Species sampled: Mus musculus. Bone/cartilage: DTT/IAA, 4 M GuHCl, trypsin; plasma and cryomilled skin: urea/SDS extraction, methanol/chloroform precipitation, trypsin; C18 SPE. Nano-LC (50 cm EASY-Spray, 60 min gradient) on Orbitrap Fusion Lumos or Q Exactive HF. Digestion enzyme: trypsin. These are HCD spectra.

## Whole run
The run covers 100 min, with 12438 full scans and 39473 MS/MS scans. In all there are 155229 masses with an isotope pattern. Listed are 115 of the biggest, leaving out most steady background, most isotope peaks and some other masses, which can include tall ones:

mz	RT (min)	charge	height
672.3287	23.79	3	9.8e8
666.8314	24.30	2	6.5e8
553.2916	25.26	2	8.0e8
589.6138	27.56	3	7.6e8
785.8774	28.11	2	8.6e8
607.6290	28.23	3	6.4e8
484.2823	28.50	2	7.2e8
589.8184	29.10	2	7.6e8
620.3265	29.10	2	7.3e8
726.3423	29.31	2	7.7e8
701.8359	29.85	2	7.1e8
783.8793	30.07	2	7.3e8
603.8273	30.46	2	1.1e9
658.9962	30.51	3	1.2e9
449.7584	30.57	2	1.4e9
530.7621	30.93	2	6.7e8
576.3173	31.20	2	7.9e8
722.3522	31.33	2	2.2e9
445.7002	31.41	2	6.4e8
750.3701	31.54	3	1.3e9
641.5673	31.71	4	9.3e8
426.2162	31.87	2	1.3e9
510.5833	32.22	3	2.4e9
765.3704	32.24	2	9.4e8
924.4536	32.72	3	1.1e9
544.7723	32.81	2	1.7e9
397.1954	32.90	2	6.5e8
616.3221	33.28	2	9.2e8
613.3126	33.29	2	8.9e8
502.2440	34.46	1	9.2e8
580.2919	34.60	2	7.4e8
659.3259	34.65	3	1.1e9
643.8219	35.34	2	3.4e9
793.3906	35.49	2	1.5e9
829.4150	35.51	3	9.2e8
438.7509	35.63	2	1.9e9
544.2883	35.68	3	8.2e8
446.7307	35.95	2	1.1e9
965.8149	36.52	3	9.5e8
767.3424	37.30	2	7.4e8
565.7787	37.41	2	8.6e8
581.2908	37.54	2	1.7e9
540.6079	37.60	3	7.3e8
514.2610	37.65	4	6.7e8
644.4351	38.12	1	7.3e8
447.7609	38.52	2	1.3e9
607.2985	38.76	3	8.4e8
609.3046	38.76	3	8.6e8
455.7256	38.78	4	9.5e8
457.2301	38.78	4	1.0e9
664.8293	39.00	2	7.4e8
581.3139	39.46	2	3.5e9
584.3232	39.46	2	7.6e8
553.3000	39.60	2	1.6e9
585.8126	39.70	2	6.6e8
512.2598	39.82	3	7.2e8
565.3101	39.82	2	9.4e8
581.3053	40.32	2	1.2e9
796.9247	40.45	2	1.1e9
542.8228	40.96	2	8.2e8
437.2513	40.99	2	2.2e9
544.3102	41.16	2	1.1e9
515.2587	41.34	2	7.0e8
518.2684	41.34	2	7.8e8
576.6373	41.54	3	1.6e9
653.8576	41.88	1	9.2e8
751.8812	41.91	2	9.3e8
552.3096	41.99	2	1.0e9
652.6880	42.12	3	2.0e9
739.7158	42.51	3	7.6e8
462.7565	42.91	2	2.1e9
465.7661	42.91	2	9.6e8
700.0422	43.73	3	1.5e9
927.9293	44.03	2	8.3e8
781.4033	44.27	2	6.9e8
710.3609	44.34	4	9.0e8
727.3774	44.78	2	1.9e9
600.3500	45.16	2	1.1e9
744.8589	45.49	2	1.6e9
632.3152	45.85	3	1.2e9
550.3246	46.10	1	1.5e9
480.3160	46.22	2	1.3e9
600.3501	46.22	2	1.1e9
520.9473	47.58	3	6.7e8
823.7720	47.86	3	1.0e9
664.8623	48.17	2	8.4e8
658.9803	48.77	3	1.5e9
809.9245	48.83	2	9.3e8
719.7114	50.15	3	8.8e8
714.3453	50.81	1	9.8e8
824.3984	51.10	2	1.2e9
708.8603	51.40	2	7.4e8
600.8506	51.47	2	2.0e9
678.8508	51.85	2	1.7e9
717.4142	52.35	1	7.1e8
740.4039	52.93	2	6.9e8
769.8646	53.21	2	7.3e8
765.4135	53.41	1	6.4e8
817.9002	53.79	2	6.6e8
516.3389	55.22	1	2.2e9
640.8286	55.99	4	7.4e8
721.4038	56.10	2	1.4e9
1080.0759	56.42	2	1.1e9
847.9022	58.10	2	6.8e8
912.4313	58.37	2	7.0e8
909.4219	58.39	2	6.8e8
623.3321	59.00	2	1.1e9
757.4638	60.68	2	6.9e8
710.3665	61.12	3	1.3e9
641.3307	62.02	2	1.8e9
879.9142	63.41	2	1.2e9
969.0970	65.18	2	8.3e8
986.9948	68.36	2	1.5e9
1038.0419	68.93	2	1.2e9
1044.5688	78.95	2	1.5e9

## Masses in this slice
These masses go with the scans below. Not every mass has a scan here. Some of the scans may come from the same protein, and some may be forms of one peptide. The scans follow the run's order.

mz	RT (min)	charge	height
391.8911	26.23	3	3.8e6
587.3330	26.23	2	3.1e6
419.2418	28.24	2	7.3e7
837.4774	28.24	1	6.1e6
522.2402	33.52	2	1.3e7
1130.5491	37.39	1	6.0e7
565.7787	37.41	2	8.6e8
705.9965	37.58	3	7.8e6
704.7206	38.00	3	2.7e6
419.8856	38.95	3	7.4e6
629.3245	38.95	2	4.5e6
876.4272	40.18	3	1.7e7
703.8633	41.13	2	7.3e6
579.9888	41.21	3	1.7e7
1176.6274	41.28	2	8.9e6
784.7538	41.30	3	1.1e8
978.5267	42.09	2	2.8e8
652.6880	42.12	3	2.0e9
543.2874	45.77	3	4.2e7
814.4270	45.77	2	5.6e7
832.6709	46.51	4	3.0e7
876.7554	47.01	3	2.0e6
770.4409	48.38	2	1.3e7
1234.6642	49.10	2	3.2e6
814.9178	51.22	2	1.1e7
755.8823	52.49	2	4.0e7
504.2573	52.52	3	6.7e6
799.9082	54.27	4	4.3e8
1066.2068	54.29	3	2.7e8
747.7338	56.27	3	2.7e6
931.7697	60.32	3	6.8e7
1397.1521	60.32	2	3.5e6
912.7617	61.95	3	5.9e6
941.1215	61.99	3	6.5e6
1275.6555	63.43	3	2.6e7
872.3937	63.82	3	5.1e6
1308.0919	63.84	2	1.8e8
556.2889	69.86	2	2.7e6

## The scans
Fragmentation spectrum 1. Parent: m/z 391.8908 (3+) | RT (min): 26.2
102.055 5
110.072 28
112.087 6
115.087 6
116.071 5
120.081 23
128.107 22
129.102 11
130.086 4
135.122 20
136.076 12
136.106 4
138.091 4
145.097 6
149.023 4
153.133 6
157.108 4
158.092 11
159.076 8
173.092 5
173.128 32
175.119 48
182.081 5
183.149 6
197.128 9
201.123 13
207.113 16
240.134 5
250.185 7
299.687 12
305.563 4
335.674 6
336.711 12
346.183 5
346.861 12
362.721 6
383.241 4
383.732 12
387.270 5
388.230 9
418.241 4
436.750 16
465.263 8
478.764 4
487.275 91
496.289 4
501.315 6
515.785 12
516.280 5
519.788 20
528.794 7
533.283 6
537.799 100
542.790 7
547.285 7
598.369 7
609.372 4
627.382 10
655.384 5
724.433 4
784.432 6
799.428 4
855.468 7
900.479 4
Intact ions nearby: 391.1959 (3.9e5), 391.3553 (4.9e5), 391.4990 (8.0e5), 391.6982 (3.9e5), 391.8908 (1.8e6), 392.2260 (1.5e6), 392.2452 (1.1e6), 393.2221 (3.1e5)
Peak labels: 175.119 -> y1 +R, 387.270 -> y3 +IV, 336.711 -> y5 2+ +RE, 436.750 -> y7 2+ +AE, 487.275 -> y8 2+ +T, 537.799 -> y9 2+ +T, 201.123 -> b2 +VT, 900.479 -> b8, 157.108 -> y1-H2O, 158.092 -> y1-NH3, 655.384 -> y5-NH3, 784.432 -> y6-NH3, 855.468 -> y7-NH3, 478.764 -> y8-NH3 2+, 528.794 -> y9-H2O 2+, 173.128 -> a2, 145.097 -> internal TA-CO, 173.092 -> internal TA, 102.055 -> imm E, 112.087 -> imm R-NH3
Candidate: VTTAEREIVR, 99%
Source protein: Actin, alpha skeletal muscle (Acta1, P68134) (or a close relative)

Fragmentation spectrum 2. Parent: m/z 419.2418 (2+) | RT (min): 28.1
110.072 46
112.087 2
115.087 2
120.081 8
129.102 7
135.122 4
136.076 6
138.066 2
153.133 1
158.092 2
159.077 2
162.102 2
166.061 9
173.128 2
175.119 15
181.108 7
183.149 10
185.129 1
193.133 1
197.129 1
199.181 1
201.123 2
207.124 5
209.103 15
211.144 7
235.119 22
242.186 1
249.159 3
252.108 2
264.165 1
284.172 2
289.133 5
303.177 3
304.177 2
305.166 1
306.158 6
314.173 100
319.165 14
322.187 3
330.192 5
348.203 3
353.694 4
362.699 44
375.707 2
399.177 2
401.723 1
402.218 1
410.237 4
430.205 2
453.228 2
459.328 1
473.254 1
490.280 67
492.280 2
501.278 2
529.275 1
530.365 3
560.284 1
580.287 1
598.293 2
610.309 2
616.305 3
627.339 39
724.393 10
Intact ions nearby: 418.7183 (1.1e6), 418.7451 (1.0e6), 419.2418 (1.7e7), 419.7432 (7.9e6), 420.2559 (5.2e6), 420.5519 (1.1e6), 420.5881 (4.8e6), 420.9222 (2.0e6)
Peak labels: 175.119 -> y1 +R, 306.158 -> y2 +M, 490.280 -> y4 +AI, 627.339 -> y5 +H, 314.173 -> y5 2+, 724.393 -> y6 +P, 362.699 -> y6 2+, 211.144 -> b2 +LP, 348.203 -> b3 +H, 158.092 -> y1-NH3, 289.133 -> y2-NH3, 402.218 -> y3-NH3, 473.254 -> y4-NH3, 610.309 -> y5-NH3, 193.133 -> b2-H2O, 330.192 -> b3-H2O, 183.149 -> a2, 410.237 -> p-H2O 2+, 181.108 -> internal HA-CO, 185.129 -> internal AI, 207.124 -> internal PH-CO, 209.103 -> internal HA, 235.119 -> internal PH, 322.187 -> internal HAI, 453.228 -> internal HAIM, 110.072 -> imm H, 112.087 -> imm R-NH3
Candidate: LPHAIMR, 98%
Source protein: Actin, alpha skeletal muscle (Acta1, P68134) (or a close relative)

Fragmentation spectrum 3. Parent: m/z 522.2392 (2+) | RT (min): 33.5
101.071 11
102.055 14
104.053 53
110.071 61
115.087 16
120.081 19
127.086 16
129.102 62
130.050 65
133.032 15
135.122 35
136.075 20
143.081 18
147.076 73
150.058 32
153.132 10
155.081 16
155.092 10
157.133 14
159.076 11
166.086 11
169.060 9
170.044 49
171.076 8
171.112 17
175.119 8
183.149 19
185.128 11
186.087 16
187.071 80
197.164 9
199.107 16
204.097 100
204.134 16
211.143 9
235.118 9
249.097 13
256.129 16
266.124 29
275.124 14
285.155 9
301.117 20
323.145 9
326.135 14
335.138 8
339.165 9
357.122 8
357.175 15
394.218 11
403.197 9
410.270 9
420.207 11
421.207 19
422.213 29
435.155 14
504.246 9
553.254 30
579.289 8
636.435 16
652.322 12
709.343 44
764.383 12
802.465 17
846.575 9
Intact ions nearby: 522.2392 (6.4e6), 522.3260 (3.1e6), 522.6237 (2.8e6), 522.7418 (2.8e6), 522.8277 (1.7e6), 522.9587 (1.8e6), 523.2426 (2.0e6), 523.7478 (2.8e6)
Peak labels: 147.076 -> y1 +Q, 204.097 -> y2 +G, 335.138 -> y3 +M, 266.124 -> b2 +HQ, 323.145 -> b3 +G, 422.213 -> b4 +V, 553.254 -> b5 +M, 652.322 -> b6 +V, 709.343 -> b7 +G, 130.050 -> y1-NH3, 186.087 -> y2-H2O, 187.071 -> y2-NH3, 249.097 -> b2-NH3, 394.218 -> a4, 285.155 -> internal QGV, 101.071 -> imm Q, 104.053 -> imm M, 110.071 -> imm H
Candidate: HQGVMVGMGQ, 99%
Source protein: Actin, alpha skeletal muscle (Acta1, P68134) (or a close relative)

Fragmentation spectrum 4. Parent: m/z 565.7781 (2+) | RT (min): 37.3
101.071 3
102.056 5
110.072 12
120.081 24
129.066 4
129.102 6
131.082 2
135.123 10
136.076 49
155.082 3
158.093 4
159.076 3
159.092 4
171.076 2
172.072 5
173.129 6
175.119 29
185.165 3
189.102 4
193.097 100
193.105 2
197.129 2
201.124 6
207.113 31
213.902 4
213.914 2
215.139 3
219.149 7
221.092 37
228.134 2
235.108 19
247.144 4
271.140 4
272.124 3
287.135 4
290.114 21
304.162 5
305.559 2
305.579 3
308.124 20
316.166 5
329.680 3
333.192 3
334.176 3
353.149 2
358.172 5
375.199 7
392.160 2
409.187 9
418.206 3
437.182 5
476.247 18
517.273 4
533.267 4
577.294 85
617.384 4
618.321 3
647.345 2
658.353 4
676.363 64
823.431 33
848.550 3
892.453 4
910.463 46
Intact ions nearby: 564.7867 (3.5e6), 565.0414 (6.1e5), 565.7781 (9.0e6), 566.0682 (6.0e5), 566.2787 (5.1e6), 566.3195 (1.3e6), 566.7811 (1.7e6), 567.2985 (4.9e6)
Peak labels: 175.119 -> y1 +R, 304.162 -> y2 +E, 375.199 -> y3 +A, 476.247 -> y4 +T, 577.294 -> y5 +T, 676.363 -> y6 +V, 823.431 -> y7 +F, 910.463 -> y8 +S, 221.092 -> b2 +GY, 308.124 -> b3 +S, 158.093 -> y1-NH3, 287.135 -> y2-NH3, 358.172 -> y3-NH3, 658.353 -> y6-H2O, 329.680 -> y6-H2O 2+, 892.453 -> y8-H2O, 290.114 -> b3-H2O, 437.182 -> b4-H2O, 193.097 -> a2, 173.129 -> internal VT-CO, 201.124 -> internal VT, 207.113 -> internal SF-CO, 219.149 -> internal FV-CO, 235.108 -> internal SF, 247.144 -> internal FV, 316.166 -> internal SFV-H2O, 334.176 -> internal SFV, 102.056 -> imm E, 120.081 -> imm F, 136.076 -> imm Y
Candidate: GYSFVTTAER, 99%
Source protein: Actin, alpha skeletal muscle (Acta1, P68134) (or a close relative)

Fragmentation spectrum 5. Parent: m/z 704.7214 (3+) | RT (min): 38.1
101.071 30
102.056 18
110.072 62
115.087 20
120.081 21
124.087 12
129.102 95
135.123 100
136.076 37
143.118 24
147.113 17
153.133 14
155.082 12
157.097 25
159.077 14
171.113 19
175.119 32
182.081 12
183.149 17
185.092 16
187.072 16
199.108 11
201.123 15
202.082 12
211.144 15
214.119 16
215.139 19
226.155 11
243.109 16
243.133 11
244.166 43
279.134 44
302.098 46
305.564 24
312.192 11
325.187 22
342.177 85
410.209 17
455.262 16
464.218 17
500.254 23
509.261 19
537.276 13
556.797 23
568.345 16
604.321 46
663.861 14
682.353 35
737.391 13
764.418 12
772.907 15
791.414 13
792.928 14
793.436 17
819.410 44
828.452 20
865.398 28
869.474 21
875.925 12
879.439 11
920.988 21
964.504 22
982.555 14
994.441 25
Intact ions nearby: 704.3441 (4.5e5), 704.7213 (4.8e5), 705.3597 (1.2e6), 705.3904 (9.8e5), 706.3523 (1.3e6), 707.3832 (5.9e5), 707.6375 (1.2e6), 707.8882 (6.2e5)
Peak labels: 147.113 -> y1 +K, 244.166 -> y2 +P, 568.345 -> y5 +PLN, 869.474 -> y8 +TEA, 982.555 -> y9 +L, 682.353 -> b6, 819.410 -> b7 +H, 410.209 -> b7 2+, 509.261 -> b9 2+ +PT, 737.391 -> b13 2+, 772.907 -> b14 2+ +A, 129.102 -> y1-H2O, 226.155 -> y2-H2O, 120.081 -> b2-NH3 2+, 500.254 -> b9-H2O 2+, 556.797 -> b10-H2O 2+, 663.861 -> b12-H2O 2+, 791.414 -> a7, 312.192 -> internal PTL, 325.187 -> internal PLN, 102.056 -> imm E, 110.072 -> imm H
Candidate: RVAPEEHPTLLTEAPLNPK, 99%
Source protein: Actin, alpha skeletal muscle (Acta1, P68134) (or a close relative)

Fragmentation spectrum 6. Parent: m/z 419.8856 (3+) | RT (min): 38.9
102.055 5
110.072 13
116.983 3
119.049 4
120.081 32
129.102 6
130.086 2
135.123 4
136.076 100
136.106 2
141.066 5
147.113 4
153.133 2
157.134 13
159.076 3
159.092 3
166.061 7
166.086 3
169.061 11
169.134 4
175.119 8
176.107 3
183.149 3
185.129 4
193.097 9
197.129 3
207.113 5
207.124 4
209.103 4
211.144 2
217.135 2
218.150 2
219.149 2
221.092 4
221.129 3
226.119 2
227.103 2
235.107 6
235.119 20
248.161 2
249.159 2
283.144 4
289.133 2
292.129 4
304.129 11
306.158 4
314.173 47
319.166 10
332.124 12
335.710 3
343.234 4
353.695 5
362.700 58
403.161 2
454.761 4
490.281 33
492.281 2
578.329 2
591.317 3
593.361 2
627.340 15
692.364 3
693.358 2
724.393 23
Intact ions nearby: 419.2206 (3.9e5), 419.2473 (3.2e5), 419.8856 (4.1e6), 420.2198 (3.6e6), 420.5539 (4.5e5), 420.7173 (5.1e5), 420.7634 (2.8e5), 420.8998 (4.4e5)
Compared with scan 2, this peptide measures about 420.17 Da heavier. Recurring here: that scan's y1, y2, y4, y5, y5 2+, y6 and y6 2+.
Peak labels: 175.119 -> y1 +R, 306.158 -> y2 +M, 490.281 -> y4 +AI, 627.340 -> y5 +H, 314.173 -> y5 2+, 724.393 -> y6 +P, 362.700 -> y6 2+, 454.761 -> y8 2+ +AL, 289.133 -> y2-NH3, 169.061 -> b2-H2O, 332.124 -> b3-H2O, 403.161 -> b4-H2O, 102.055 -> a1, 159.076 -> a2, 157.134 -> internal AL-CO, 183.149 -> internal LP-CO, 185.129 -> internal AL, 193.097 -> internal GY-CO, 207.113 -> internal YA-CO, 207.124 -> internal PH-CO, 209.103 -> internal HA, 211.144 -> internal LP, 221.092 -> internal GY, 235.107 -> internal YA, 235.119 -> internal PH, 292.129 -> internal GYA, 110.072 -> imm H, 136.076 -> imm Y
Candidate: EGYALPHAIMR, 99%
Source protein: Actin, alpha skeletal muscle (Acta1, P68134) (or a close relative)

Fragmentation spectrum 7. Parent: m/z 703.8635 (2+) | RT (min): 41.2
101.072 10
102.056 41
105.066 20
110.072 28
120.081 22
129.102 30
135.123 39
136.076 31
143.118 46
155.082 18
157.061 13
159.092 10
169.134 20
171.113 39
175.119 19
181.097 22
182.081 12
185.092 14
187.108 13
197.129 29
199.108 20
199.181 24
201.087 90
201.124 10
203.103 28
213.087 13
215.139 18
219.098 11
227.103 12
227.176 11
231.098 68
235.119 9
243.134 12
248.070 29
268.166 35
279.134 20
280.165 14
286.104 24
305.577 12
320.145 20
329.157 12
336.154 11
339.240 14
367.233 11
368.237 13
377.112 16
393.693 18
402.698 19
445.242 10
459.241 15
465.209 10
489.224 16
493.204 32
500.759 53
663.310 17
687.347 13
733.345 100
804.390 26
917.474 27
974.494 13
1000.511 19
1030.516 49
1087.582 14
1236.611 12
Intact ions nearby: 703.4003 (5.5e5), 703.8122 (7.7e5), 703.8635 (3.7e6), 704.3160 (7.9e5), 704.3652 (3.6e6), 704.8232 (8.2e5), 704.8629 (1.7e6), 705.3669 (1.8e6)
Peak labels: 219.098 -> y2 +EA, 320.145 -> y3 +T, 1236.611 -> y11, 171.113 -> b2 +VA, 268.166 -> b3 +P, 663.310 -> b6 +EEH, 974.494 -> b9 +PTL, 1087.582 -> b10 +L, 201.087 -> y2-H2O, 143.118 -> a2, 465.209 -> internal EHPT, 493.204 -> internal PEEH, 102.056 -> imm E, 110.072 -> imm H
Candidate: VAPEEHPTLLTEA, 99%
Source protein: Actin, alpha skeletal muscle (Acta1, P68134) (or a close relative)

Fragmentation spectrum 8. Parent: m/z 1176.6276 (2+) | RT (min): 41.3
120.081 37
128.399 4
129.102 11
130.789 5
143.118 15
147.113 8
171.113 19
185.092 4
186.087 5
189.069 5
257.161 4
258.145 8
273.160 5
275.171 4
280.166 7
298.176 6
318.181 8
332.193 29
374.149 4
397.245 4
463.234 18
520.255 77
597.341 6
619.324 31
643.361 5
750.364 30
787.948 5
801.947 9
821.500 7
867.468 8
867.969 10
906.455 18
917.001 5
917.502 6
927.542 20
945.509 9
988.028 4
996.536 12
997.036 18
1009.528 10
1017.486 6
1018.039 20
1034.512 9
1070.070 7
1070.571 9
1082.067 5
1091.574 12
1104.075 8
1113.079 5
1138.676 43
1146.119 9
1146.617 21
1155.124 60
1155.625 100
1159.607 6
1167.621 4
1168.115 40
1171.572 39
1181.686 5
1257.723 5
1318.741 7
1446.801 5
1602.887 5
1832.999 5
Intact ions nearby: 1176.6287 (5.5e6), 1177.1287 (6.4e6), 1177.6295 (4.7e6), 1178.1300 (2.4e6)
Peak labels: 147.113 -> y1 +K, 275.171 -> y2 +Q, 332.193 -> y3 +G, 463.234 -> y4 +M, 520.255 -> y5 +G, 619.324 -> y6 +V, 750.364 -> y7 +M, 906.455 -> y9 +GV, 1034.512 -> y10 +Q, 1171.572 -> y11 +H, 1018.039 -> y19 2+, 1091.574 -> y20 2+ +F, 171.113 -> b2 +AV, 318.181 -> b3 +F, 927.542 -> b9, 1181.686 -> b11 +PR[Deamidated], 1318.741 -> b12 +H, 1446.801 -> b13 +Q, 1602.887 -> b15 +GV, 801.947 -> b15 2+, 867.468 -> b16 2+ +M, 1832.999 -> b17 +V, 917.001 -> b17 2+, 945.509 -> b18 2+ +G, 129.102 -> y1-H2O, 257.161 -> y2-H2O, 258.145 -> y2-NH3, 1017.486 -> y10-NH3, 1009.528 -> y19-NH3 2+, 597.341 -> b6-H2O, 143.118 -> a2, 1167.621 -> p-H2O 2+, 1168.115 -> p-NH3 2+, 185.092 -> internal PS, 186.087 -> internal QG, 189.069 -> internal GM, 280.166 -> internal PSI-H2O, 298.176 -> internal PSI, 374.149 -> internal GMGQ, 397.245 -> internal PSIV, 120.081 -> imm F, 867.969 -> b16 2+ isotope, 917.502 -> b17 2+ isotope
Candidate: AVFPSIVGRPR[Deamidated]HQGVMVGMGQK, 90%
Source protein: Actin, alpha skeletal muscle (Acta1, P68134) (or a close relative)

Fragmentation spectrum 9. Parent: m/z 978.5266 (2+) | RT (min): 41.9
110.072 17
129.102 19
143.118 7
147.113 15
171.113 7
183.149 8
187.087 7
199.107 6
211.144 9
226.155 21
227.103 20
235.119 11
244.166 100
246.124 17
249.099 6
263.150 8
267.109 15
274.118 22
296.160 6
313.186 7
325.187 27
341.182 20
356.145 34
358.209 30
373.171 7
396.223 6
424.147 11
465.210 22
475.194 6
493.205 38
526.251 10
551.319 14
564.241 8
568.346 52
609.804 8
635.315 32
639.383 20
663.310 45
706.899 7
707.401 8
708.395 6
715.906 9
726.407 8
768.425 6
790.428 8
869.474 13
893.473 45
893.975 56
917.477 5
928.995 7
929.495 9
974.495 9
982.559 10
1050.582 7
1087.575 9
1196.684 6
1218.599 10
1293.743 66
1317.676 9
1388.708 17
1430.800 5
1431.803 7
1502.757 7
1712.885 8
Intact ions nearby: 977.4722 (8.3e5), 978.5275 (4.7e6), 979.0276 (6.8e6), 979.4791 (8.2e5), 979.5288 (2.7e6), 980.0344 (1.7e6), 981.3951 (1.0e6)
Against scan 5, this peptide measures about 156.10 Da lighter. Recurring here: scan 5's y1, y2, y5, y8 and y9. Shifted by that mass: that scan's b6 to 526.251 (b5 here), b7 to 663.310 (b6 here).
Peak labels: 147.113 -> y1 +K, 244.166 -> y2 +P, 358.209 -> y3 +N, 568.346 -> y5 +PL, 639.383 -> y6 +A, 768.425 -> y7 +E, 869.474 -> y8 +T, 982.559 -> y9 +L, 1196.684 -> y11 +TL, 1293.743 -> y12 +P, 1430.800 -> y13 +H, 715.906 -> y13 2+, 893.473 -> y16 2+ +PEE, 928.995 -> y17 2+ +A, 171.113 -> b2 +VA, 526.251 -> b5 +PEE, 663.310 -> b6 +H, 974.495 -> b9 +PTL, 1087.575 -> b10 +L, 1317.676 -> b12 +TE, 1388.708 -> b13 +A, 1712.885 -> b16 +PLN, 129.102 -> y1-H2O, 226.155 -> y2-H2O, 341.182 -> y3-NH3, 551.319 -> y5-NH3, 706.899 -> y13-H2O 2+, 143.118 -> a2, 635.315 -> a6, 183.149 -> internal PL-CO, 199.107 -> internal PT, 211.144 -> internal PL, 227.103 -> internal PE, 235.119 -> internal HP, 249.099 -> internal EH-H2O, 267.109 -> internal EH, 325.187 -> internal PLN, 356.145 -> internal PEE, 396.223 -> internal APLN, 465.210 -> internal EHPT, 493.205 -> internal PEEH, 110.072 -> imm H, 707.401 -> y13-H2O 2+ isotope, 893.975 -> y16 2+ isotope, 929.495 -> y17 2+ isotope, 1431.803 -> y13 isotope
Candidate: VAPEEHPTLLTEAPLNPK, 99%
Source protein: Actin, alpha skeletal muscle (Acta1, P68134) (or a close relative)

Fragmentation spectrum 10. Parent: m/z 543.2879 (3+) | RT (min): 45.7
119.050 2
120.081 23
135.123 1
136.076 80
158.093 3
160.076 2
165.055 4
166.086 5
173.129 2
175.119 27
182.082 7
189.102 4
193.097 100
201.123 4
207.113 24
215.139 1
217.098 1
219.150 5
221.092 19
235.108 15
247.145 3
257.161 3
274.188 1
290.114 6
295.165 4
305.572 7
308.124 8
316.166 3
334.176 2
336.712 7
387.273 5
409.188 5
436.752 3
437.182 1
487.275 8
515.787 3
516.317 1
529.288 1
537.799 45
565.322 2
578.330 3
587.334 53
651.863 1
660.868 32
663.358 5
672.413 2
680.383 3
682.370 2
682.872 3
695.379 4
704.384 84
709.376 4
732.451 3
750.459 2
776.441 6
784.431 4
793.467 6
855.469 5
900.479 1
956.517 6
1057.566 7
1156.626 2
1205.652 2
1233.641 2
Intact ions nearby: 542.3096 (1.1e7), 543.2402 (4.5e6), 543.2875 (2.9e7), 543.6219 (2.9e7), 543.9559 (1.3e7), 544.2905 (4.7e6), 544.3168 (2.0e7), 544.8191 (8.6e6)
Compared with scan 1, the neutral mass is about 454.19 Da heavier. Shared peaks include that scan's y1, y3, y5 2+, y7 2+, y8 2+ and y9 2+.
Peak labels: 175.119 -> y1 +R, 274.188 -> y2 +V, 387.273 -> y3 +I, 516.317 -> y4 +E, 672.413 -> y5 +R, 336.712 -> y5 2+, 436.752 -> y7 2+ +AE, 487.275 -> y8 2+ +T, 537.799 -> y9 2+ +T, 587.334 -> y10 2+ +V, 660.868 -> y11 2+ +F, 704.384 -> y12 2+ +S, 221.092 -> b2 +GY, 308.124 -> b3 +S, 158.093 -> y1-NH3, 257.161 -> y2-NH3, 784.431 -> y6-NH3, 855.469 -> y7-NH3, 956.517 -> y8-NH3, 1057.566 -> y9-NH3, 529.288 -> y9-NH3 2+, 1156.626 -> y10-NH3, 578.330 -> y10-H2O 2+, 651.863 -> y11-H2O 2+, 695.379 -> y12-H2O 2+, 290.114 -> b3-H2O, 437.182 -> b4-H2O, 193.097 -> a2, 173.129 -> internal VT-CO, 201.123 -> internal VT, 207.113 -> internal SF-CO, 217.098 -> internal SF-H2O, 219.150 -> internal FV-CO, 235.108 -> internal SF, 247.145 -> internal FV, 316.166 -> internal SFV-H2O, 334.176 -> internal SFV, 120.081 -> imm F, 136.076 -> imm Y
Candidate: GYSFVTTAEREIVR, 99%
Source protein: Actin, alpha skeletal muscle (Acta1, P68134) (or a close relative)

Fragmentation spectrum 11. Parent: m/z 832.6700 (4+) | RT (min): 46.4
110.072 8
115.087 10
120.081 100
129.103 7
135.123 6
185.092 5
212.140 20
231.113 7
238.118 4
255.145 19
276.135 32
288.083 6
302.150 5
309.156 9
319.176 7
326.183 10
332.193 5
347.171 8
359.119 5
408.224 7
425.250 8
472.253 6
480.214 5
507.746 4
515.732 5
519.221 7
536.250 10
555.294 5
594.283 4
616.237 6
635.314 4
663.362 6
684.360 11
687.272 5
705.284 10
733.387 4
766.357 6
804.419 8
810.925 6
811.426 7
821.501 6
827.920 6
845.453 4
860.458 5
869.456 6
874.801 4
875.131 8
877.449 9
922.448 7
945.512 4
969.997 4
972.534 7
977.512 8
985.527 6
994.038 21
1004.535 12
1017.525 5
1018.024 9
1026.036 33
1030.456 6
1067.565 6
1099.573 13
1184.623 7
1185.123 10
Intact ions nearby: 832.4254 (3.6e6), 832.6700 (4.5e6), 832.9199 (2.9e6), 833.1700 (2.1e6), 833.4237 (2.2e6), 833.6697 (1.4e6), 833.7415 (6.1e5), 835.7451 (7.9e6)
Peak labels: 332.193 -> y3 +GQK, 536.250 -> y5 +GM[Oxidation], 635.314 -> y6 +V, 766.357 -> y7 +M, 922.448 -> y9 +GV, 827.920 -> y15 2+, 877.449 -> y16 2+ +V, 977.512 -> y18 2+ +SI, 1026.036 -> y19 2+ +P, 684.360 -> y19 3+, 1099.573 -> y20 2+ +F, 733.387 -> y20 3+, 1184.623 -> y22 2+ +AV, 1017.525 -> y29 3+, 276.135 -> b3 +AGF, 347.171 -> b4 +A, 519.221 -> b6 +GD, 705.284 -> b8 +DA, 129.103 -> y1-H2O, 472.253 -> y5-CH4SO, 845.453 -> y16-CH4SO 2+, 945.512 -> y18-CH4SO 2+, 994.038 -> y19-CH4SO 2+, 1067.565 -> y20-CH4SO 2+, 616.237 -> b7-H2O, 687.272 -> b8-H2O, 319.176 -> a4, 185.092 -> internal PS, 288.083 -> internal GDD, 359.119 -> internal AGDD, 110.072 -> imm H, 120.081 -> imm F, 1185.123 -> y22 2+ isotope
Candidate: AGFAGDDAPRAVFPSIVGRPRHQ[Deamidated]GVMVGM[Oxidation]GQK with an M+2 precursor, 90%
Source protein: Actin, alpha skeletal muscle (Acta1, P68134) (or a close relative)

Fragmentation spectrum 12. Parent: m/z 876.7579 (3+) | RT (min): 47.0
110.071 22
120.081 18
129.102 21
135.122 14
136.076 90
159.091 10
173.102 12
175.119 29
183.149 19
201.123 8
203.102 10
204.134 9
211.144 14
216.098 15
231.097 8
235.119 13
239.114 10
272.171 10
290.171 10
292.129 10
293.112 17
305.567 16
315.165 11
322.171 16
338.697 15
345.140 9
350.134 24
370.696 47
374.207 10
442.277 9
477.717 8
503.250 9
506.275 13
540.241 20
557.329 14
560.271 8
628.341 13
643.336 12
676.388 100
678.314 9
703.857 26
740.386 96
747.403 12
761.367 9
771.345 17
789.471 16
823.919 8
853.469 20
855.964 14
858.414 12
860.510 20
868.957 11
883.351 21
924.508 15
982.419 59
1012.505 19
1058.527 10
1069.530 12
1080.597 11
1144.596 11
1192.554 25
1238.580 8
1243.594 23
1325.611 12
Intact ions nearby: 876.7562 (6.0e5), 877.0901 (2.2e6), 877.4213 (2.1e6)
Peak labels: 175.119 -> y1 +R, 506.275 -> y4 +AIM[Oxidation], 643.336 -> y5 +H, 322.171 -> y5 2+, 740.386 -> y6 +P, 370.696 -> y6 2+, 853.469 -> y7 +L, 924.508 -> y8 +A, 1144.596 -> y10 +GY, 823.919 -> y14 2+, 883.351 -> b9, 982.419 -> b10 +V, 540.241 -> b11 2+ +P, 1192.554 -> b12 +I, 678.314 -> b13 2+ +Y, 771.345 -> b15 2+ +EG, 442.277 -> y4-CH4SO, 290.171 -> y5-CH4SO 2+, 676.388 -> y6-CH4SO, 338.697 -> y6-CH4SO 2+, 789.471 -> y7-CH4SO, 860.510 -> y8-CH4SO, 1080.597 -> y10-CH4SO, 183.149 -> internal PI-CO, 201.123 -> internal VT, 211.144 -> internal PI, 235.119 -> internal PH, 239.114 -> internal TH, 292.129 -> internal GYA, 293.112 -> internal YE, 350.134 -> internal YEG, 374.207 -> internal PIY, 503.250 -> internal PIYE, 560.271 -> internal PIYEG, 110.071 -> imm H, 136.076 -> imm Y
Candidate: DSGDGVTHNVPIYEGYALPHAIM[Oxidation]R, 99%
Source protein: Actin, alpha skeletal muscle (Acta1, P68134) (or a close relative)

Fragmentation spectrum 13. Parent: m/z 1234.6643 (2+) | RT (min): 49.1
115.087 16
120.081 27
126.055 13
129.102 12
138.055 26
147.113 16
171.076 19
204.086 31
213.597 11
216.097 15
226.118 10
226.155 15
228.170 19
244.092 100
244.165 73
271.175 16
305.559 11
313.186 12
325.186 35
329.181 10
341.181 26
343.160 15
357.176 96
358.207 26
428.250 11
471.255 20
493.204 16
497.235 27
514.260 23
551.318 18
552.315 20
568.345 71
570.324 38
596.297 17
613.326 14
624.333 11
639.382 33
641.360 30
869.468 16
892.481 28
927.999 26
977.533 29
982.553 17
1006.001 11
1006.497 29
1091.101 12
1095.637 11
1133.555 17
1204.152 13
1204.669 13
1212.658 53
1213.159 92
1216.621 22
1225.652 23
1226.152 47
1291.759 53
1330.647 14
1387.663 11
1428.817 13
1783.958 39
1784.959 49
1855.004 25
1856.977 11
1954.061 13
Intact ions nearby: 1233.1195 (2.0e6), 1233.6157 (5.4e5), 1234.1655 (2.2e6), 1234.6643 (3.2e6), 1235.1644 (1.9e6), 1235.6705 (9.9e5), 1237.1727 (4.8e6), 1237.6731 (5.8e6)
Compared with scan 5, the neutral mass is about 356.17 Da heavier. Shared peaks include scan 5's y1, y2, y5, y8 and y9.
Peak labels: 147.113 -> y1 +K, 244.165 -> y2 +P, 358.207 -> y3 +N, 568.345 -> y5 +PL, 639.382 -> y6 +A, 869.468 -> y8 +TE, 982.553 -> y9 +L, 1095.637 -> y10 +L, 1856.977 -> y17, 244.092 -> b2 +NE, 357.176 -> b3 +L, 129.102 -> y1-H2O, 226.155 -> y2-H2O, 341.181 -> y3-NH3, 551.318 -> y5-NH3, 216.097 -> a2, 329.181 -> a3, 1225.652 -> p-H2O 2+, 1226.152 -> p-NH3 2+, 325.186 -> internal PLN, 493.204 -> internal PEEH
Candidate: NELRVAPEEHPTLLTEAPLNPK, 95%
Source protein: Actin, alpha skeletal muscle (Acta1, P68134) (or a close relative)

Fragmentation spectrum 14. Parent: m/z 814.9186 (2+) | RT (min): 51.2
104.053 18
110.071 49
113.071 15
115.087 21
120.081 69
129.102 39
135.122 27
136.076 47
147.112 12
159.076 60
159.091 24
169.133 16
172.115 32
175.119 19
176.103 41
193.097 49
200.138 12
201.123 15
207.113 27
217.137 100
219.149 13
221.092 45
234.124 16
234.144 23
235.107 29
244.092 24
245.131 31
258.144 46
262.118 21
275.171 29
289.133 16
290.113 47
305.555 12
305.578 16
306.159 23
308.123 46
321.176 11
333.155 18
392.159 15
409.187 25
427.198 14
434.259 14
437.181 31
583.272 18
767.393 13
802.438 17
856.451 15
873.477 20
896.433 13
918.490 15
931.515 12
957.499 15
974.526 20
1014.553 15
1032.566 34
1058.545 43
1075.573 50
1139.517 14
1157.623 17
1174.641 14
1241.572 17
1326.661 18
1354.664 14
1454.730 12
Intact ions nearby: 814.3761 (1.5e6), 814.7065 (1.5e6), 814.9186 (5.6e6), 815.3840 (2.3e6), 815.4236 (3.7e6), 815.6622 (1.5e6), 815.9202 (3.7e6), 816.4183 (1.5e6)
Against scan 10, the neutral mass is about 0.98 Da heavier. Recurring here: that scan's b2 and b3. Shifted by that mass: that scan's y1 to 176.103, y2 to 275.171.
Peak labels: 176.103 -> y1 +R[Deamidated], 275.171 -> y2 +V, 802.438 -> y6, 873.477 -> y7 +A, 974.526 -> y8 +T, 1075.573 -> y9 +T, 1174.641 -> y10 +V, 221.092 -> b2 +GY, 308.123 -> b3 +S, 1241.572 -> b11, 1354.664 -> b12 +I, 159.076 -> y1-NH3, 258.144 -> y2-NH3, 856.451 -> y7-NH3, 957.499 -> y8-NH3, 1058.545 -> y9-NH3, 1157.623 -> y10-NH3, 290.113 -> b3-H2O, 437.181 -> b4-H2O, 193.097 -> a2, 1326.661 -> a12, 201.123 -> internal VT, 207.113 -> internal SF-CO, 235.107 -> internal SF, 120.081 -> imm F, 136.076 -> imm Y
Candidate: GYSFVTTAEREIVR[Deamidated], 90%
Source protein: Actin, alpha skeletal muscle (Acta1, P68134) (or a close relative)

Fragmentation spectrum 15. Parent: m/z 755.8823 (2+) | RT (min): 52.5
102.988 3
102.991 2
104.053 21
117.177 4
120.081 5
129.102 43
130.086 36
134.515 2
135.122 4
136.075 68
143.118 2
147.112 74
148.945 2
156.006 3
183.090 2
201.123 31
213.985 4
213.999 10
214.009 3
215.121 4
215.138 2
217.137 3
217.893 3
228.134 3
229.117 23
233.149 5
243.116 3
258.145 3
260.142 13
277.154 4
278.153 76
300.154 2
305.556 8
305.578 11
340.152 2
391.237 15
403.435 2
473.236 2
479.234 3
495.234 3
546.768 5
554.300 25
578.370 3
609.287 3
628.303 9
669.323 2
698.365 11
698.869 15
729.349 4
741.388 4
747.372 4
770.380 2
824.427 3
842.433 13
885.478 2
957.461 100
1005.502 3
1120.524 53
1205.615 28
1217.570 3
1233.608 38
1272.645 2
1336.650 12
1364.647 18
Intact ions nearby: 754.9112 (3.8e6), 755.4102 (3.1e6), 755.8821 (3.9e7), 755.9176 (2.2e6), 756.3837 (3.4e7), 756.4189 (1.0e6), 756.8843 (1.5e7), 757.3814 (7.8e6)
Peak labels: 147.112 -> y1 +K, 278.153 -> y2 +M, 391.237 -> y3 +L, 554.300 -> y4 +Y, 669.323 -> y5 +D, 770.380 -> y6 +T, 698.365 -> y12 2+, 229.117 -> b2 +DL, 300.154 -> b3 +A, 628.303 -> b6 +GRD, 741.388 -> b7 +L, 842.433 -> b8 +T, 957.461 -> b9 +D, 479.234 -> b9 2+, 1120.524 -> b10 +Y, 1233.608 -> b11 +L, 1364.647 -> b12 +M, 129.102 -> y1-H2O, 130.086 -> y1-NH3, 260.142 -> y2-H2O, 824.427 -> b8-H2O, 201.123 -> a2, 1205.615 -> a11, 1336.650 -> a12, 747.372 -> p-NH3 2+, 215.138 -> internal LT, 277.154 -> internal YL, 104.053 -> imm M, 136.075 -> imm Y, 698.869 -> y12 2+ isotope
Candidate: DLAGRDLTDYLMK, 99%
Source protein: Actin, alpha skeletal muscle (Acta1, P68134) (or a close relative)

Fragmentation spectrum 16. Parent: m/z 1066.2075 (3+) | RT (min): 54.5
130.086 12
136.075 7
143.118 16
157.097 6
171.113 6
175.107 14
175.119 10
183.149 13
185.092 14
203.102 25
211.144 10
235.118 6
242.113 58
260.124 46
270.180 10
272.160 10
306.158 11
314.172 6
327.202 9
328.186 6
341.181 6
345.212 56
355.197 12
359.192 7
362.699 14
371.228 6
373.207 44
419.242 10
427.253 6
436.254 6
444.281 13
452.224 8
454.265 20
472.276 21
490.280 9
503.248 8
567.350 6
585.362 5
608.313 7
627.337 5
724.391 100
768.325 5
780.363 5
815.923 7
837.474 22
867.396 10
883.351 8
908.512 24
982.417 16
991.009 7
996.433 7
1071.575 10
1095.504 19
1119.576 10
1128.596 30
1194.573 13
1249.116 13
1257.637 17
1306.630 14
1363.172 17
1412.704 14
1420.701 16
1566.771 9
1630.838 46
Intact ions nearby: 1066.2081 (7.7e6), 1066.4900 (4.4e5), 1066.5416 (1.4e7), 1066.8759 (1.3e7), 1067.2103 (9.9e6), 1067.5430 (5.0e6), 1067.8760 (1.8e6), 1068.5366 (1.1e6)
Relative to scan 6, the neutral mass is about 1938.97 Da heavier. Shared peaks include that scan's y1, y2, y4, y5, y5 2+, y6 and y6 2+.
Peak labels: 175.119 -> y1 +R, 306.158 -> y2 +M, 419.242 -> y3 +I, 490.280 -> y4 +A, 627.337 -> y5 +H, 314.172 -> y5 2+, 724.391 -> y6 +P, 362.699 -> y6 2+, 837.474 -> y7 +L, 908.512 -> y8 +A, 1071.575 -> y9 +Y, 1128.596 -> y10 +G, 1257.637 -> y11 +E, 1420.701 -> y12 +Y, 1630.838 -> y14 +PI, 815.923 -> y14 2+, 991.009 -> y17 2+ +HNV, 1119.576 -> y20 2+ +GVT, 1249.116 -> y23 2+ +SGD, 1306.630 -> y24 2+ +D, 1363.172 -> y25 2+ +L, 1412.704 -> y26 2+ +V, 203.102 -> b2 +TT, 260.124 -> b3 +G, 373.207 -> b4 +I, 472.276 -> b5 +V, 585.362 -> b6 +L, 1566.771 -> b16, 185.092 -> b2-H2O, 242.113 -> b3-H2O, 355.197 -> b4-H2O, 454.265 -> b5-H2O, 567.350 -> b6-H2O, 175.107 -> a2, 345.212 -> a4, 444.281 -> a5, 143.118 -> internal GI-CO, 157.097 -> internal GV, 171.113 -> internal GI, 183.149 -> internal PI-CO, 211.144 -> internal PI, 235.118 -> internal PH, 270.180 -> internal GIV, 272.160 -> internal TGI, 328.186 -> internal VLD, 371.228 -> internal TGIV, 452.224 -> internal VTHN, 503.248 -> internal PIYE, 136.075 -> imm Y
Candidate: TTGIVLDSGDGVTHNVPIYEGYALPHAIMR, 99%
Source protein: Actin, alpha skeletal muscle (Acta1, P68134) (or a close relative)

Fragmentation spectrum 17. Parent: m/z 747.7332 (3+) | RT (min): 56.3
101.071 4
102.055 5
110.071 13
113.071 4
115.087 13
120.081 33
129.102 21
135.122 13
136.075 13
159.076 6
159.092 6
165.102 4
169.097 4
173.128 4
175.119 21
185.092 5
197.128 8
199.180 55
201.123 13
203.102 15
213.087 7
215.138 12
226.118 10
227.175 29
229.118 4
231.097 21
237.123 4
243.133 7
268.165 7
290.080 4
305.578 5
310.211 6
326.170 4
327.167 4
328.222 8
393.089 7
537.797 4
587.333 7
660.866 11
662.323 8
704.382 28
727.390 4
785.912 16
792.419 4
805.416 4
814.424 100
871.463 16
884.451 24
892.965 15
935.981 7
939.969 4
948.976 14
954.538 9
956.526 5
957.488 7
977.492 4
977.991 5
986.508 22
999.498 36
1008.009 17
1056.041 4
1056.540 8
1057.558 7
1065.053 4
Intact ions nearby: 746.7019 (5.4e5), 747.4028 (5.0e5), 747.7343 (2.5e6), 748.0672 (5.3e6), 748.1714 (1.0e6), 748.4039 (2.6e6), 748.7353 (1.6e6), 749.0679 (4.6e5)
Compared with scan 10, the neutral mass is about 613.34 Da heavier. The peaks in common include scan 10's y1, y9 2+, y10 2+, y11 2+ and y12 2+.
Peak labels: 175.119 -> y1 +R, 537.797 -> y9 2+, 587.333 -> y10 2+ +V, 660.866 -> y11 2+ +F, 704.382 -> y12 2+ +S, 785.912 -> y13 2+ +Y, 814.424 -> y14 2+ +G, 892.965 -> y15 2+ +R[Deamidated], 957.488 -> y16 2+ +E, 1008.009 -> y17 2+ +T, 227.175 -> b2 +IL, 328.222 -> b3 +T, 1057.558 -> y9-NH3, 805.416 -> y14-H2O 2+, 884.451 -> y15-NH3 2+, 948.976 -> y16-NH3 2+, 999.498 -> y17-NH3 2+, 1056.041 -> y18-NH3 2+, 310.211 -> b3-H2O, 199.180 -> a2, 173.128 -> internal VT-CO, 185.092 -> internal TT-H2O, 197.128 -> internal LT-H2O, 201.123 -> internal VT, 203.102 -> internal TT, 213.087 -> internal TE-H2O, 215.138 -> internal LT, 231.097 -> internal TE, 243.133 -> internal EI, 102.055 -> imm E, 120.081 -> imm F, 136.075 -> imm Y, 1056.540 -> y18-NH3 2+ isotope
Candidate: ILTER[Deamidated]GYSFVTTAEREIVR, 90%
Source protein: Actin, alpha skeletal muscle (Acta1, P68134) (or a close relative)

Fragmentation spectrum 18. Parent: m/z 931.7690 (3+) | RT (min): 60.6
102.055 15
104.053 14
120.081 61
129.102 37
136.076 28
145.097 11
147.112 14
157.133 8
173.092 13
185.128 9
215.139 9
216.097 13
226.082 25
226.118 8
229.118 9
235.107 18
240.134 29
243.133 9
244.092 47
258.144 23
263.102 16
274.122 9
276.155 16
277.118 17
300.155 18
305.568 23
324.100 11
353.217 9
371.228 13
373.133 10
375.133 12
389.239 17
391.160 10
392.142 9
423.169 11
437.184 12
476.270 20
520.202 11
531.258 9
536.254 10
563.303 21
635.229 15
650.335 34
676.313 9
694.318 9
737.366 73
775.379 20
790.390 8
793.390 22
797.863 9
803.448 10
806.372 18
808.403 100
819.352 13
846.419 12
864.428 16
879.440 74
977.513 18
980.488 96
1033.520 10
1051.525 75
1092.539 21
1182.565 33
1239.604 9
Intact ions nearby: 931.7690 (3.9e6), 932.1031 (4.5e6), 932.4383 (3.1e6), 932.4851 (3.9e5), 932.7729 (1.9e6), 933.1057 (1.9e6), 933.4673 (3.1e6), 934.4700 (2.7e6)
Peak labels: 147.112 -> y1 +K, 276.155 -> y2 +E, 389.239 -> y3 +L, 476.270 -> y4 +S, 563.303 -> y5 +S, 650.335 -> y6 +S, 737.366 -> y7 +S, 808.403 -> y8 +A, 879.440 -> y9 +A, 980.488 -> y10 +T, 1051.525 -> y11 +A, 1182.565 -> y12 +M, 258.144 -> b2 +EK, 371.228 -> b3 +L, 531.258 -> b4 +C[Carbamidomethyl], 694.318 -> b5 +Y, 793.390 -> b6 +V, 864.428 -> b7 +A, 977.513 -> b8 +L, 1092.539 -> b9 +D, 1239.604 -> b10 +F, 806.372 -> b13 2+ +ENE, 129.102 -> y1-H2O, 790.390 -> y8-H2O, 1033.520 -> y11-H2O, 240.134 -> b2-H2O, 353.217 -> b3-H2O, 676.313 -> b5-H2O, 775.379 -> b6-H2O, 846.419 -> b7-H2O, 797.863 -> b13-NH3 2+, 102.055 -> a1, 145.097 -> internal AT-CO, 157.133 -> internal AL-CO, 173.092 -> internal AT, 185.128 -> internal AL, 215.139 -> internal LE-CO, 216.097 -> internal EN-CO, 226.082 -> internal EN-H2O, 229.118 -> internal LD, 235.107 -> internal DF-CO, 243.133 -> internal LE, 244.092 -> internal EN, 263.102 -> internal DF, 274.122 -> internal LC[Carbamidomethyl], 277.118 -> internal FE, 300.155 -> internal ALD, 324.100 -> internal C[Carbamidomethyl]Y, 373.133 -> internal ENE, 375.133 -> internal NEM, 391.160 -> internal FEN, 392.142 -> internal DFE, 423.169 -> internal C[Carbamidomethyl]YV, 437.184 -> internal LC[Carbamidomethyl]Y, 520.202 -> internal FENE, 536.254 -> internal LC[Carbamidomethyl]YV, 104.053 -> imm M, 120.081 -> imm F, 136.076 -> imm Y
Candidate: EKLC[Carbamidomethyl]YVALDFENEMATAASSSSLEK, 99%
Source protein: Actin, alpha skeletal muscle (Acta1, P68134) (or a close relative)

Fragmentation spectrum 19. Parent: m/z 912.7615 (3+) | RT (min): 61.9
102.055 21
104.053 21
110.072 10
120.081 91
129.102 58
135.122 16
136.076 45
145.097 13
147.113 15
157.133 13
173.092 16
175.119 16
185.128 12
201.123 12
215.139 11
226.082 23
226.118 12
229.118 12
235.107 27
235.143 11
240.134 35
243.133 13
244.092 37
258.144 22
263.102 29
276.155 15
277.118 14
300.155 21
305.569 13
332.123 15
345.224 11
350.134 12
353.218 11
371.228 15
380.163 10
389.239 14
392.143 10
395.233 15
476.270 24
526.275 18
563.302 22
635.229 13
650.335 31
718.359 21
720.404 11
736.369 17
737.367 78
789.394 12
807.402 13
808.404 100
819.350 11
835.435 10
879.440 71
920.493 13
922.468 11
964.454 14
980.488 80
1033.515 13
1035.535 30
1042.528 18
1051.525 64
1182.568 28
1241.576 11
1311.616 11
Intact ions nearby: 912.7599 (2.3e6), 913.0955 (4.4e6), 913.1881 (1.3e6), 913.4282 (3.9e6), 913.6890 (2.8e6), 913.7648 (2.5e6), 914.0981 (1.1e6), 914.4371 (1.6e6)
Relative to scan 18, this peptide measures about 57.02 Da lighter. Recurring here: scan 18's y4, y5, y6, y7, y8, y9, y10 and y11. Moved by the same mass: scan 18's b6 to 736.369, b7 to 807.402, b8 to 920.493.
Peak labels: 147.113 -> y1 +K, 276.155 -> y2 +E, 389.239 -> y3 +L, 476.270 -> y4 +S, 563.302 -> y5 +S, 650.335 -> y6 +S, 737.367 -> y7 +S, 808.404 -> y8 +A, 879.440 -> y9 +A, 980.488 -> y10 +T, 1051.525 -> y11 +A, 258.144 -> b2 +EK, 371.228 -> b3 +L, 736.369 -> b6 +CYV, 807.402 -> b7 +A, 920.493 -> b8 +L, 1311.616 -> b11 +DFE, 129.102 -> y1-H2O, 1033.515 -> y11-H2O, 240.134 -> b2-H2O, 353.218 -> b3-H2O, 718.359 -> b6-H2O, 789.394 -> b7-H2O, 102.055 -> a1, 145.097 -> internal AT-CO, 157.133 -> internal AL-CO, 173.092 -> internal AT, 185.128 -> internal AL, 201.123 -> internal SL, 215.139 -> internal LE-CO, 226.082 -> internal EN-H2O, 229.118 -> internal LD, 235.107 -> internal DF-CO, 243.133 -> internal LE, 244.092 -> internal EN, 263.102 -> internal DF, 277.118 -> internal FE, 300.155 -> internal ALD, 380.163 -> internal LCY, 392.143 -> internal DFE, 104.053 -> imm M, 120.081 -> imm F, 136.076 -> imm Y
Candidate: EKLCYVALDFENEMATAASSSSLEK, 99%
Source protein: Actin, alpha skeletal muscle (Acta1, P68134) (or a close relative)

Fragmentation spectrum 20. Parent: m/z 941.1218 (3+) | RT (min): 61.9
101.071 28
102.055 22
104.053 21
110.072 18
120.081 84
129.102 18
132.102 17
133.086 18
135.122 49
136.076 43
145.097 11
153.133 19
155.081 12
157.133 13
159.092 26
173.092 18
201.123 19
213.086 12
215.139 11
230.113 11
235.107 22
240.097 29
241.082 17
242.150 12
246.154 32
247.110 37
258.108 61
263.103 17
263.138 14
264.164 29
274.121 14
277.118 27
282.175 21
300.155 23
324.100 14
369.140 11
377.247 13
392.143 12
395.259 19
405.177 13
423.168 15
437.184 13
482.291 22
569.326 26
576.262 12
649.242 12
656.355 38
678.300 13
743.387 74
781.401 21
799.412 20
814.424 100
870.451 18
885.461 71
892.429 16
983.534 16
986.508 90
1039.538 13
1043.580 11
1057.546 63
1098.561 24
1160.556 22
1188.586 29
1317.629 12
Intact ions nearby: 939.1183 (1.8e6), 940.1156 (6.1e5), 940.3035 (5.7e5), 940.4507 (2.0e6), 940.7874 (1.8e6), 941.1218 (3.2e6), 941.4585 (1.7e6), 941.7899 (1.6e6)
Peak labels: 153.133 -> y1 +K[Label:13C(6)], 282.175 -> y2 +E, 395.259 -> y3 +L, 482.291 -> y4 +S, 569.326 -> y5 +S, 656.355 -> y6 +S, 743.387 -> y7 +S, 814.424 -> y8 +A, 885.461 -> y9 +A, 986.508 -> y10 +T, 1057.546 -> y11 +A, 264.164 -> b2 +EK[Label:13C(6)], 377.247 -> b3 +L, 799.412 -> b6 +C[Carbamidomethyl]YV, 870.451 -> b7 +A, 983.534 -> b8 +L, 1098.561 -> b9 +D, 135.122 -> y1-H2O, 1039.538 -> y11-H2O, 246.154 -> b2-H2O, 781.401 -> b6-H2O, 102.055 -> a1, 145.097 -> internal AT-CO, 155.081 -> internal AT-H2O, 173.092 -> internal AT, 201.123 -> internal SL, 230.113 -> internal AAS, 235.107 -> internal DF-CO, 263.103 -> internal DF, 263.138 -> internal YV, 274.121 -> internal LC[Carbamidomethyl], 277.118 -> internal FE, 300.155 -> internal ALD, 324.100 -> internal C[Carbamidomethyl]Y, 392.143 -> internal DFE, 423.168 -> internal C[Carbamidomethyl]YV, 437.184 -> internal LC[Carbamidomethyl]Y, 104.053 -> imm M, 120.081 -> imm F, 136.076 -> imm Y
Candidate: EK[Label:13C(6)]LC[Carbamidomethyl]YVALDFENEM[Oxidation]ATAASSSSLEK[Label:13C(6)], 90%
Source protein: Actin, alpha skeletal muscle (Acta1, P68134) (or a close relative)

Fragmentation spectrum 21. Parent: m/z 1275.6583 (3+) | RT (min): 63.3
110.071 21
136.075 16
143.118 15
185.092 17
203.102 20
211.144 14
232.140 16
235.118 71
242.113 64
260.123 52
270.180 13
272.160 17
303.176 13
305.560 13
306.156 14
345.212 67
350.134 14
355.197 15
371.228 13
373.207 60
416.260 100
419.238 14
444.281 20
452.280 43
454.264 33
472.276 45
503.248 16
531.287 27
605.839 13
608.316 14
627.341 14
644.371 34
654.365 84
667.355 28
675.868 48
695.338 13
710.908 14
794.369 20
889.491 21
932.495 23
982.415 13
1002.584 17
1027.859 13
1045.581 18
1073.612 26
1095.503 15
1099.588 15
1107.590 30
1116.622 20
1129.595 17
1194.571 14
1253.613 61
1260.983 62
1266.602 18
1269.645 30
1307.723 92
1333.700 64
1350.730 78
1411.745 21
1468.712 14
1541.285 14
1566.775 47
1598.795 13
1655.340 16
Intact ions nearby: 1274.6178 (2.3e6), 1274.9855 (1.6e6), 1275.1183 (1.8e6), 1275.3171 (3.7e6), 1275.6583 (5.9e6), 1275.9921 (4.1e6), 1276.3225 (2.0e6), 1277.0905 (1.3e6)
Peak labels: 232.140 -> y2 +GR, 303.176 -> y3 +A, 416.260 -> y4 +L, 531.287 -> y5 +D, 644.371 -> y6 +L, 203.102 -> b2 +TT, 260.123 -> b3 +G, 373.207 -> b4 +I, 472.276 -> b5 +V, 794.369 -> b16 2+, 627.341 -> y6-NH3, 185.092 -> b2-H2O, 242.113 -> b3-H2O, 355.197 -> b4-H2O, 454.264 -> b5-H2O, 345.212 -> a4, 444.281 -> a5, 1269.645 -> p-H2O 3+, 270.180 -> internal GIV, 272.160 -> internal TGI, 306.156 -> internal PHA, 350.134 -> internal YEG, 371.228 -> internal TGIV, 419.238 -> internal ALPH, 503.248 -> internal PIYE, 110.071 -> imm H, 136.075 -> imm Y
Candidate: TTGIVM[Oxidation]DSGDGVTHTVPIYEGYALPHAILRLDLAGR, 55%; TTGIVLDSGDGVTHNVPIYEGYALPHAIMRLDLAGR with an M+3 precursor, 25%; TTGIVLDSGDGVTHN[Deamidated]VPIYEGYALPHAIMRLDLAGR with an M+2 precursor, 10%
Source protein: Actin, cytoplasmic 1 (Actb, P60710) (or a close relative), if the peptide is right

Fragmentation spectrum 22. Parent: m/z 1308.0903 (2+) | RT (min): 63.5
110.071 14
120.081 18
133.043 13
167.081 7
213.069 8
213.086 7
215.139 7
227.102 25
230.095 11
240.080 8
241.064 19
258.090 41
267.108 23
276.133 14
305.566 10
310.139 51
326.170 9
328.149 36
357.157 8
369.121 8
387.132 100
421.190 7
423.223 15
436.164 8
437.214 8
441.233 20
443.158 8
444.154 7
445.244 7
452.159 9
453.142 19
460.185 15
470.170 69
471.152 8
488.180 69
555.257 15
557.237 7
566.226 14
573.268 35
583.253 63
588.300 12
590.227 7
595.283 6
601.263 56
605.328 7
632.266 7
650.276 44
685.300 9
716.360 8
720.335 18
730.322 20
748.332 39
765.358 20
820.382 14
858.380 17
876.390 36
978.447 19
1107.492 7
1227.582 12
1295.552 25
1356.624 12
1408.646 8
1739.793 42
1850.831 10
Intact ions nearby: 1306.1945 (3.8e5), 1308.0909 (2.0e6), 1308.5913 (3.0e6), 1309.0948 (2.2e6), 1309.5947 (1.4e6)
Peak labels: 650.276 -> y5, 820.382 -> y7 +GI, 978.447 -> y9 +SA, 1107.492 -> y10 +E, 1295.552 -> y12 +GM, 1408.646 -> y13 +I, 1739.793 -> y16 +PSF, 258.090 -> b2 +C[Carbamidomethyl]P, 387.132 -> b3 +E, 488.180 -> b4 +T, 601.263 -> b5 +L, 748.332 -> b6 +F, 876.390 -> b7 +Q, 632.266 -> y5-H2O, 1850.831 -> y17-NH3, 240.080 -> b2-H2O, 369.121 -> b3-H2O, 470.170 -> b4-H2O, 583.253 -> b5-H2O, 730.322 -> b6-H2O, 858.380 -> b7-H2O, 133.043 -> a1, 230.095 -> a2, 460.185 -> a4, 573.268 -> a5, 720.335 -> a6, 215.139 -> internal TL, 227.102 -> internal PE, 267.108 -> internal HE, 276.133 -> internal FQ, 310.139 -> internal PET-H2O, 328.149 -> internal PET, 437.214 -> internal GIHE, 441.233 -> internal PETL, 445.244 -> internal PSFI, 588.300 -> internal PETLF, 716.360 -> internal PETLFQ, 110.071 -> imm H, 120.081 -> imm F
Candidate: C[Carbamidomethyl]PETLFQPSFIGMESAGIHETTY, 99%
Source protein: Actin, alpha skeletal muscle (Acta1, P68134) (or a close relative)

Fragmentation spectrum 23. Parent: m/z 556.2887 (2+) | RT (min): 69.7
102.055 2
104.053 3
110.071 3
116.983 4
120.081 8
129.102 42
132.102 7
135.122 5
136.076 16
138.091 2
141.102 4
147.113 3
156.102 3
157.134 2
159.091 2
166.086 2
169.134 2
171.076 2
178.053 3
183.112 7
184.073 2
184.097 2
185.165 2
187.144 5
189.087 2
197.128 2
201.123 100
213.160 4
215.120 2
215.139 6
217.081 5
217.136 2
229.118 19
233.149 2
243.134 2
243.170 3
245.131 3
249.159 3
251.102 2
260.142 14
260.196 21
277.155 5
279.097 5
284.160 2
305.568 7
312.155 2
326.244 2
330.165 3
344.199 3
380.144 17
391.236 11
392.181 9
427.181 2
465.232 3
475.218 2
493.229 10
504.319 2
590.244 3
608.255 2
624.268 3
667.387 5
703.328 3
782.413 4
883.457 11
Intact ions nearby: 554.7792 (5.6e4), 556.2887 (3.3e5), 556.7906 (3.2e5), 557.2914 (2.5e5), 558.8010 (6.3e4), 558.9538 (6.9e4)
Peak labels: 132.102 -> y1 +I, 260.196 -> y2 +K, 391.236 -> y3 +M, 504.319 -> y4 +L, 667.387 -> y5 +Y, 782.413 -> y6 +D, 883.457 -> y7 +T, 229.118 -> b2 +DL, 330.165 -> b3 +T, 608.255 -> b5 +DY, 243.170 -> y2-NH3, 312.155 -> b3-H2O, 427.181 -> b4-H2O, 590.244 -> b5-H2O, 703.328 -> b6-H2O, 201.123 -> a2, 187.144 -> internal LT-CO, 189.087 -> internal TD-CO, 197.128 -> internal LT-H2O, 215.139 -> internal LT, 217.081 -> internal TD, 217.136 -> internal LM-CO, 245.131 -> internal LM, 249.159 -> internal YL-CO, 251.102 -> internal DY-CO, 260.142 -> internal MK, 277.155 -> internal YL, 279.097 -> internal DY, 380.144 -> internal TDY, 392.181 -> internal DYL, 493.229 -> internal LTDY, 104.053 -> imm M, 136.076 -> imm Y
Candidate: DLTDYLMKI, 99%
Source protein: Actin, alpha skeletal muscle (Acta1, P68134) (or a close relative)

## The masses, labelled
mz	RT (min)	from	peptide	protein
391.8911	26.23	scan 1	VTTAEREIVR	Acta1 (or a close relative)
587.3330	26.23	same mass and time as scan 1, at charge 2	VTTAEREIVR	Acta1 (or a close relative)
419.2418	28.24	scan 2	LPHAIMR	Acta1 (or a close relative)
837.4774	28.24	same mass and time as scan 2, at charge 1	LPHAIMR	Acta1 (or a close relative)
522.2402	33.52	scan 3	HQGVMVGMGQ	Acta1 (or a close relative)
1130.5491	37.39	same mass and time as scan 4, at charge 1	GYSFVTTAER	Acta1 (or a close relative)
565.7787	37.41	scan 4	GYSFVTTAER	Acta1 (or a close relative)
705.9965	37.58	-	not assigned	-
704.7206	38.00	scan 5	RVAPEEHPTLLTEAPLNPK	Acta1 (or a close relative)
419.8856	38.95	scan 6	EGYALPHAIMR	Acta1 (or a close relative)
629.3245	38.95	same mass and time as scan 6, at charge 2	EGYALPHAIMR	Acta1 (or a close relative)
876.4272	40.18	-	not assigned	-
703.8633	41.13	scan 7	VAPEEHPTLLTEA	Acta1 (or a close relative)
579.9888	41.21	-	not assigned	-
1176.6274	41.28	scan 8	AVFPSIVGRPR[Deamidated]HQGVMVGMGQK	Acta1 (or a close relative)
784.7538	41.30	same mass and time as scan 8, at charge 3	AVFPSIVGRPR[Deamidated]HQGVMVGMGQK	Acta1 (or a close relative)
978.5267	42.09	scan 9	VAPEEHPTLLTEAPLNPK	Acta1 (or a close relative)
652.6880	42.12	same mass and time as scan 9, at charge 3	VAPEEHPTLLTEAPLNPK	Acta1 (or a close relative)
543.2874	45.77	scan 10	GYSFVTTAEREIVR	Acta1 (or a close relative)
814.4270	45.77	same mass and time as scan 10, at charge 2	GYSFVTTAEREIVR	Acta1 (or a close relative)
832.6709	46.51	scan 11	AGFAGDDAPRAVFPSIVGRPRHQ[Deamidated]GVMVGM[Oxidation]GQK with an M+2 precursor	Acta1 (or a close relative)
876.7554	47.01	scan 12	DSGDGVTHNVPIYEGYALPHAIM[Oxidation]R	Acta1 (or a close relative)
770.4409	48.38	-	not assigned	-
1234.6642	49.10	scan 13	NELRVAPEEHPTLLTEAPLNPK	Acta1 (or a close relative)
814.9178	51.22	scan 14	GYSFVTTAEREIVR[Deamidated]	Acta1 (or a close relative)
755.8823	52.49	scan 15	DLAGRDLTDYLMK	Acta1 (or a close relative)
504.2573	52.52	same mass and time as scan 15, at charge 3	DLAGRDLTDYLMK	Acta1 (or a close relative)
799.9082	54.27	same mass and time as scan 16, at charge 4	TTGIVLDSGDGVTHNVPIYEGYALPHAIMR	Acta1 (or a close relative)
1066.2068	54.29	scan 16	TTGIVLDSGDGVTHNVPIYEGYALPHAIMR	Acta1 (or a close relative)
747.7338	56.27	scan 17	ILTER[Deamidated]GYSFVTTAEREIVR	Acta1 (or a close relative)
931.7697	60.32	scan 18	EKLC[Carbamidomethyl]YVALDFENEMATAASSSSLEK	Acta1 (or a close relative)
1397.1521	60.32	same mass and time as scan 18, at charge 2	EKLC[Carbamidomethyl]YVALDFENEMATAASSSSLEK	Acta1 (or a close relative)
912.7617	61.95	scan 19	EKLCYVALDFENEMATAASSSSLEK	Acta1 (or a close relative)
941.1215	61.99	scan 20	EK[Label:13C(6)]LC[Carbamidomethyl]YVALDFENEM[Oxidation]ATAASSSSLEK[Label:13C(6)]	Acta1 (or a close relative)
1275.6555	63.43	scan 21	TTGIVM[Oxidation]DSGDGVTHTVPIYEGYALPHAILRLDLAGR (uncertain)	Actb (or a close relative), if the peptide is right
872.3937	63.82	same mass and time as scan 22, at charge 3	C[Carbamidomethyl]PETLFQPSFIGMESAGIHETTY	Acta1 (or a close relative)
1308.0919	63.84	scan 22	C[Carbamidomethyl]PETLFQPSFIGMESAGIHETTY	Acta1 (or a close relative)
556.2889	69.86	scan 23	DLTDYLMKI	Acta1 (or a close relative)

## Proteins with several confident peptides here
- Scans 1, 2, 3, 4, 5, 6, 7, 8, 9, 10, 11, 12, 13, 14, 15, 16, 17, 18, 19, 20, 22 and 23: 19 peptides of Actin, alpha skeletal muscle (Acta1, P68134). These scans cover residues 21-52, 94-115, 150-179, 181-212, 216-240 and 259-281 of its 377 residues. Each could also come from a close relative.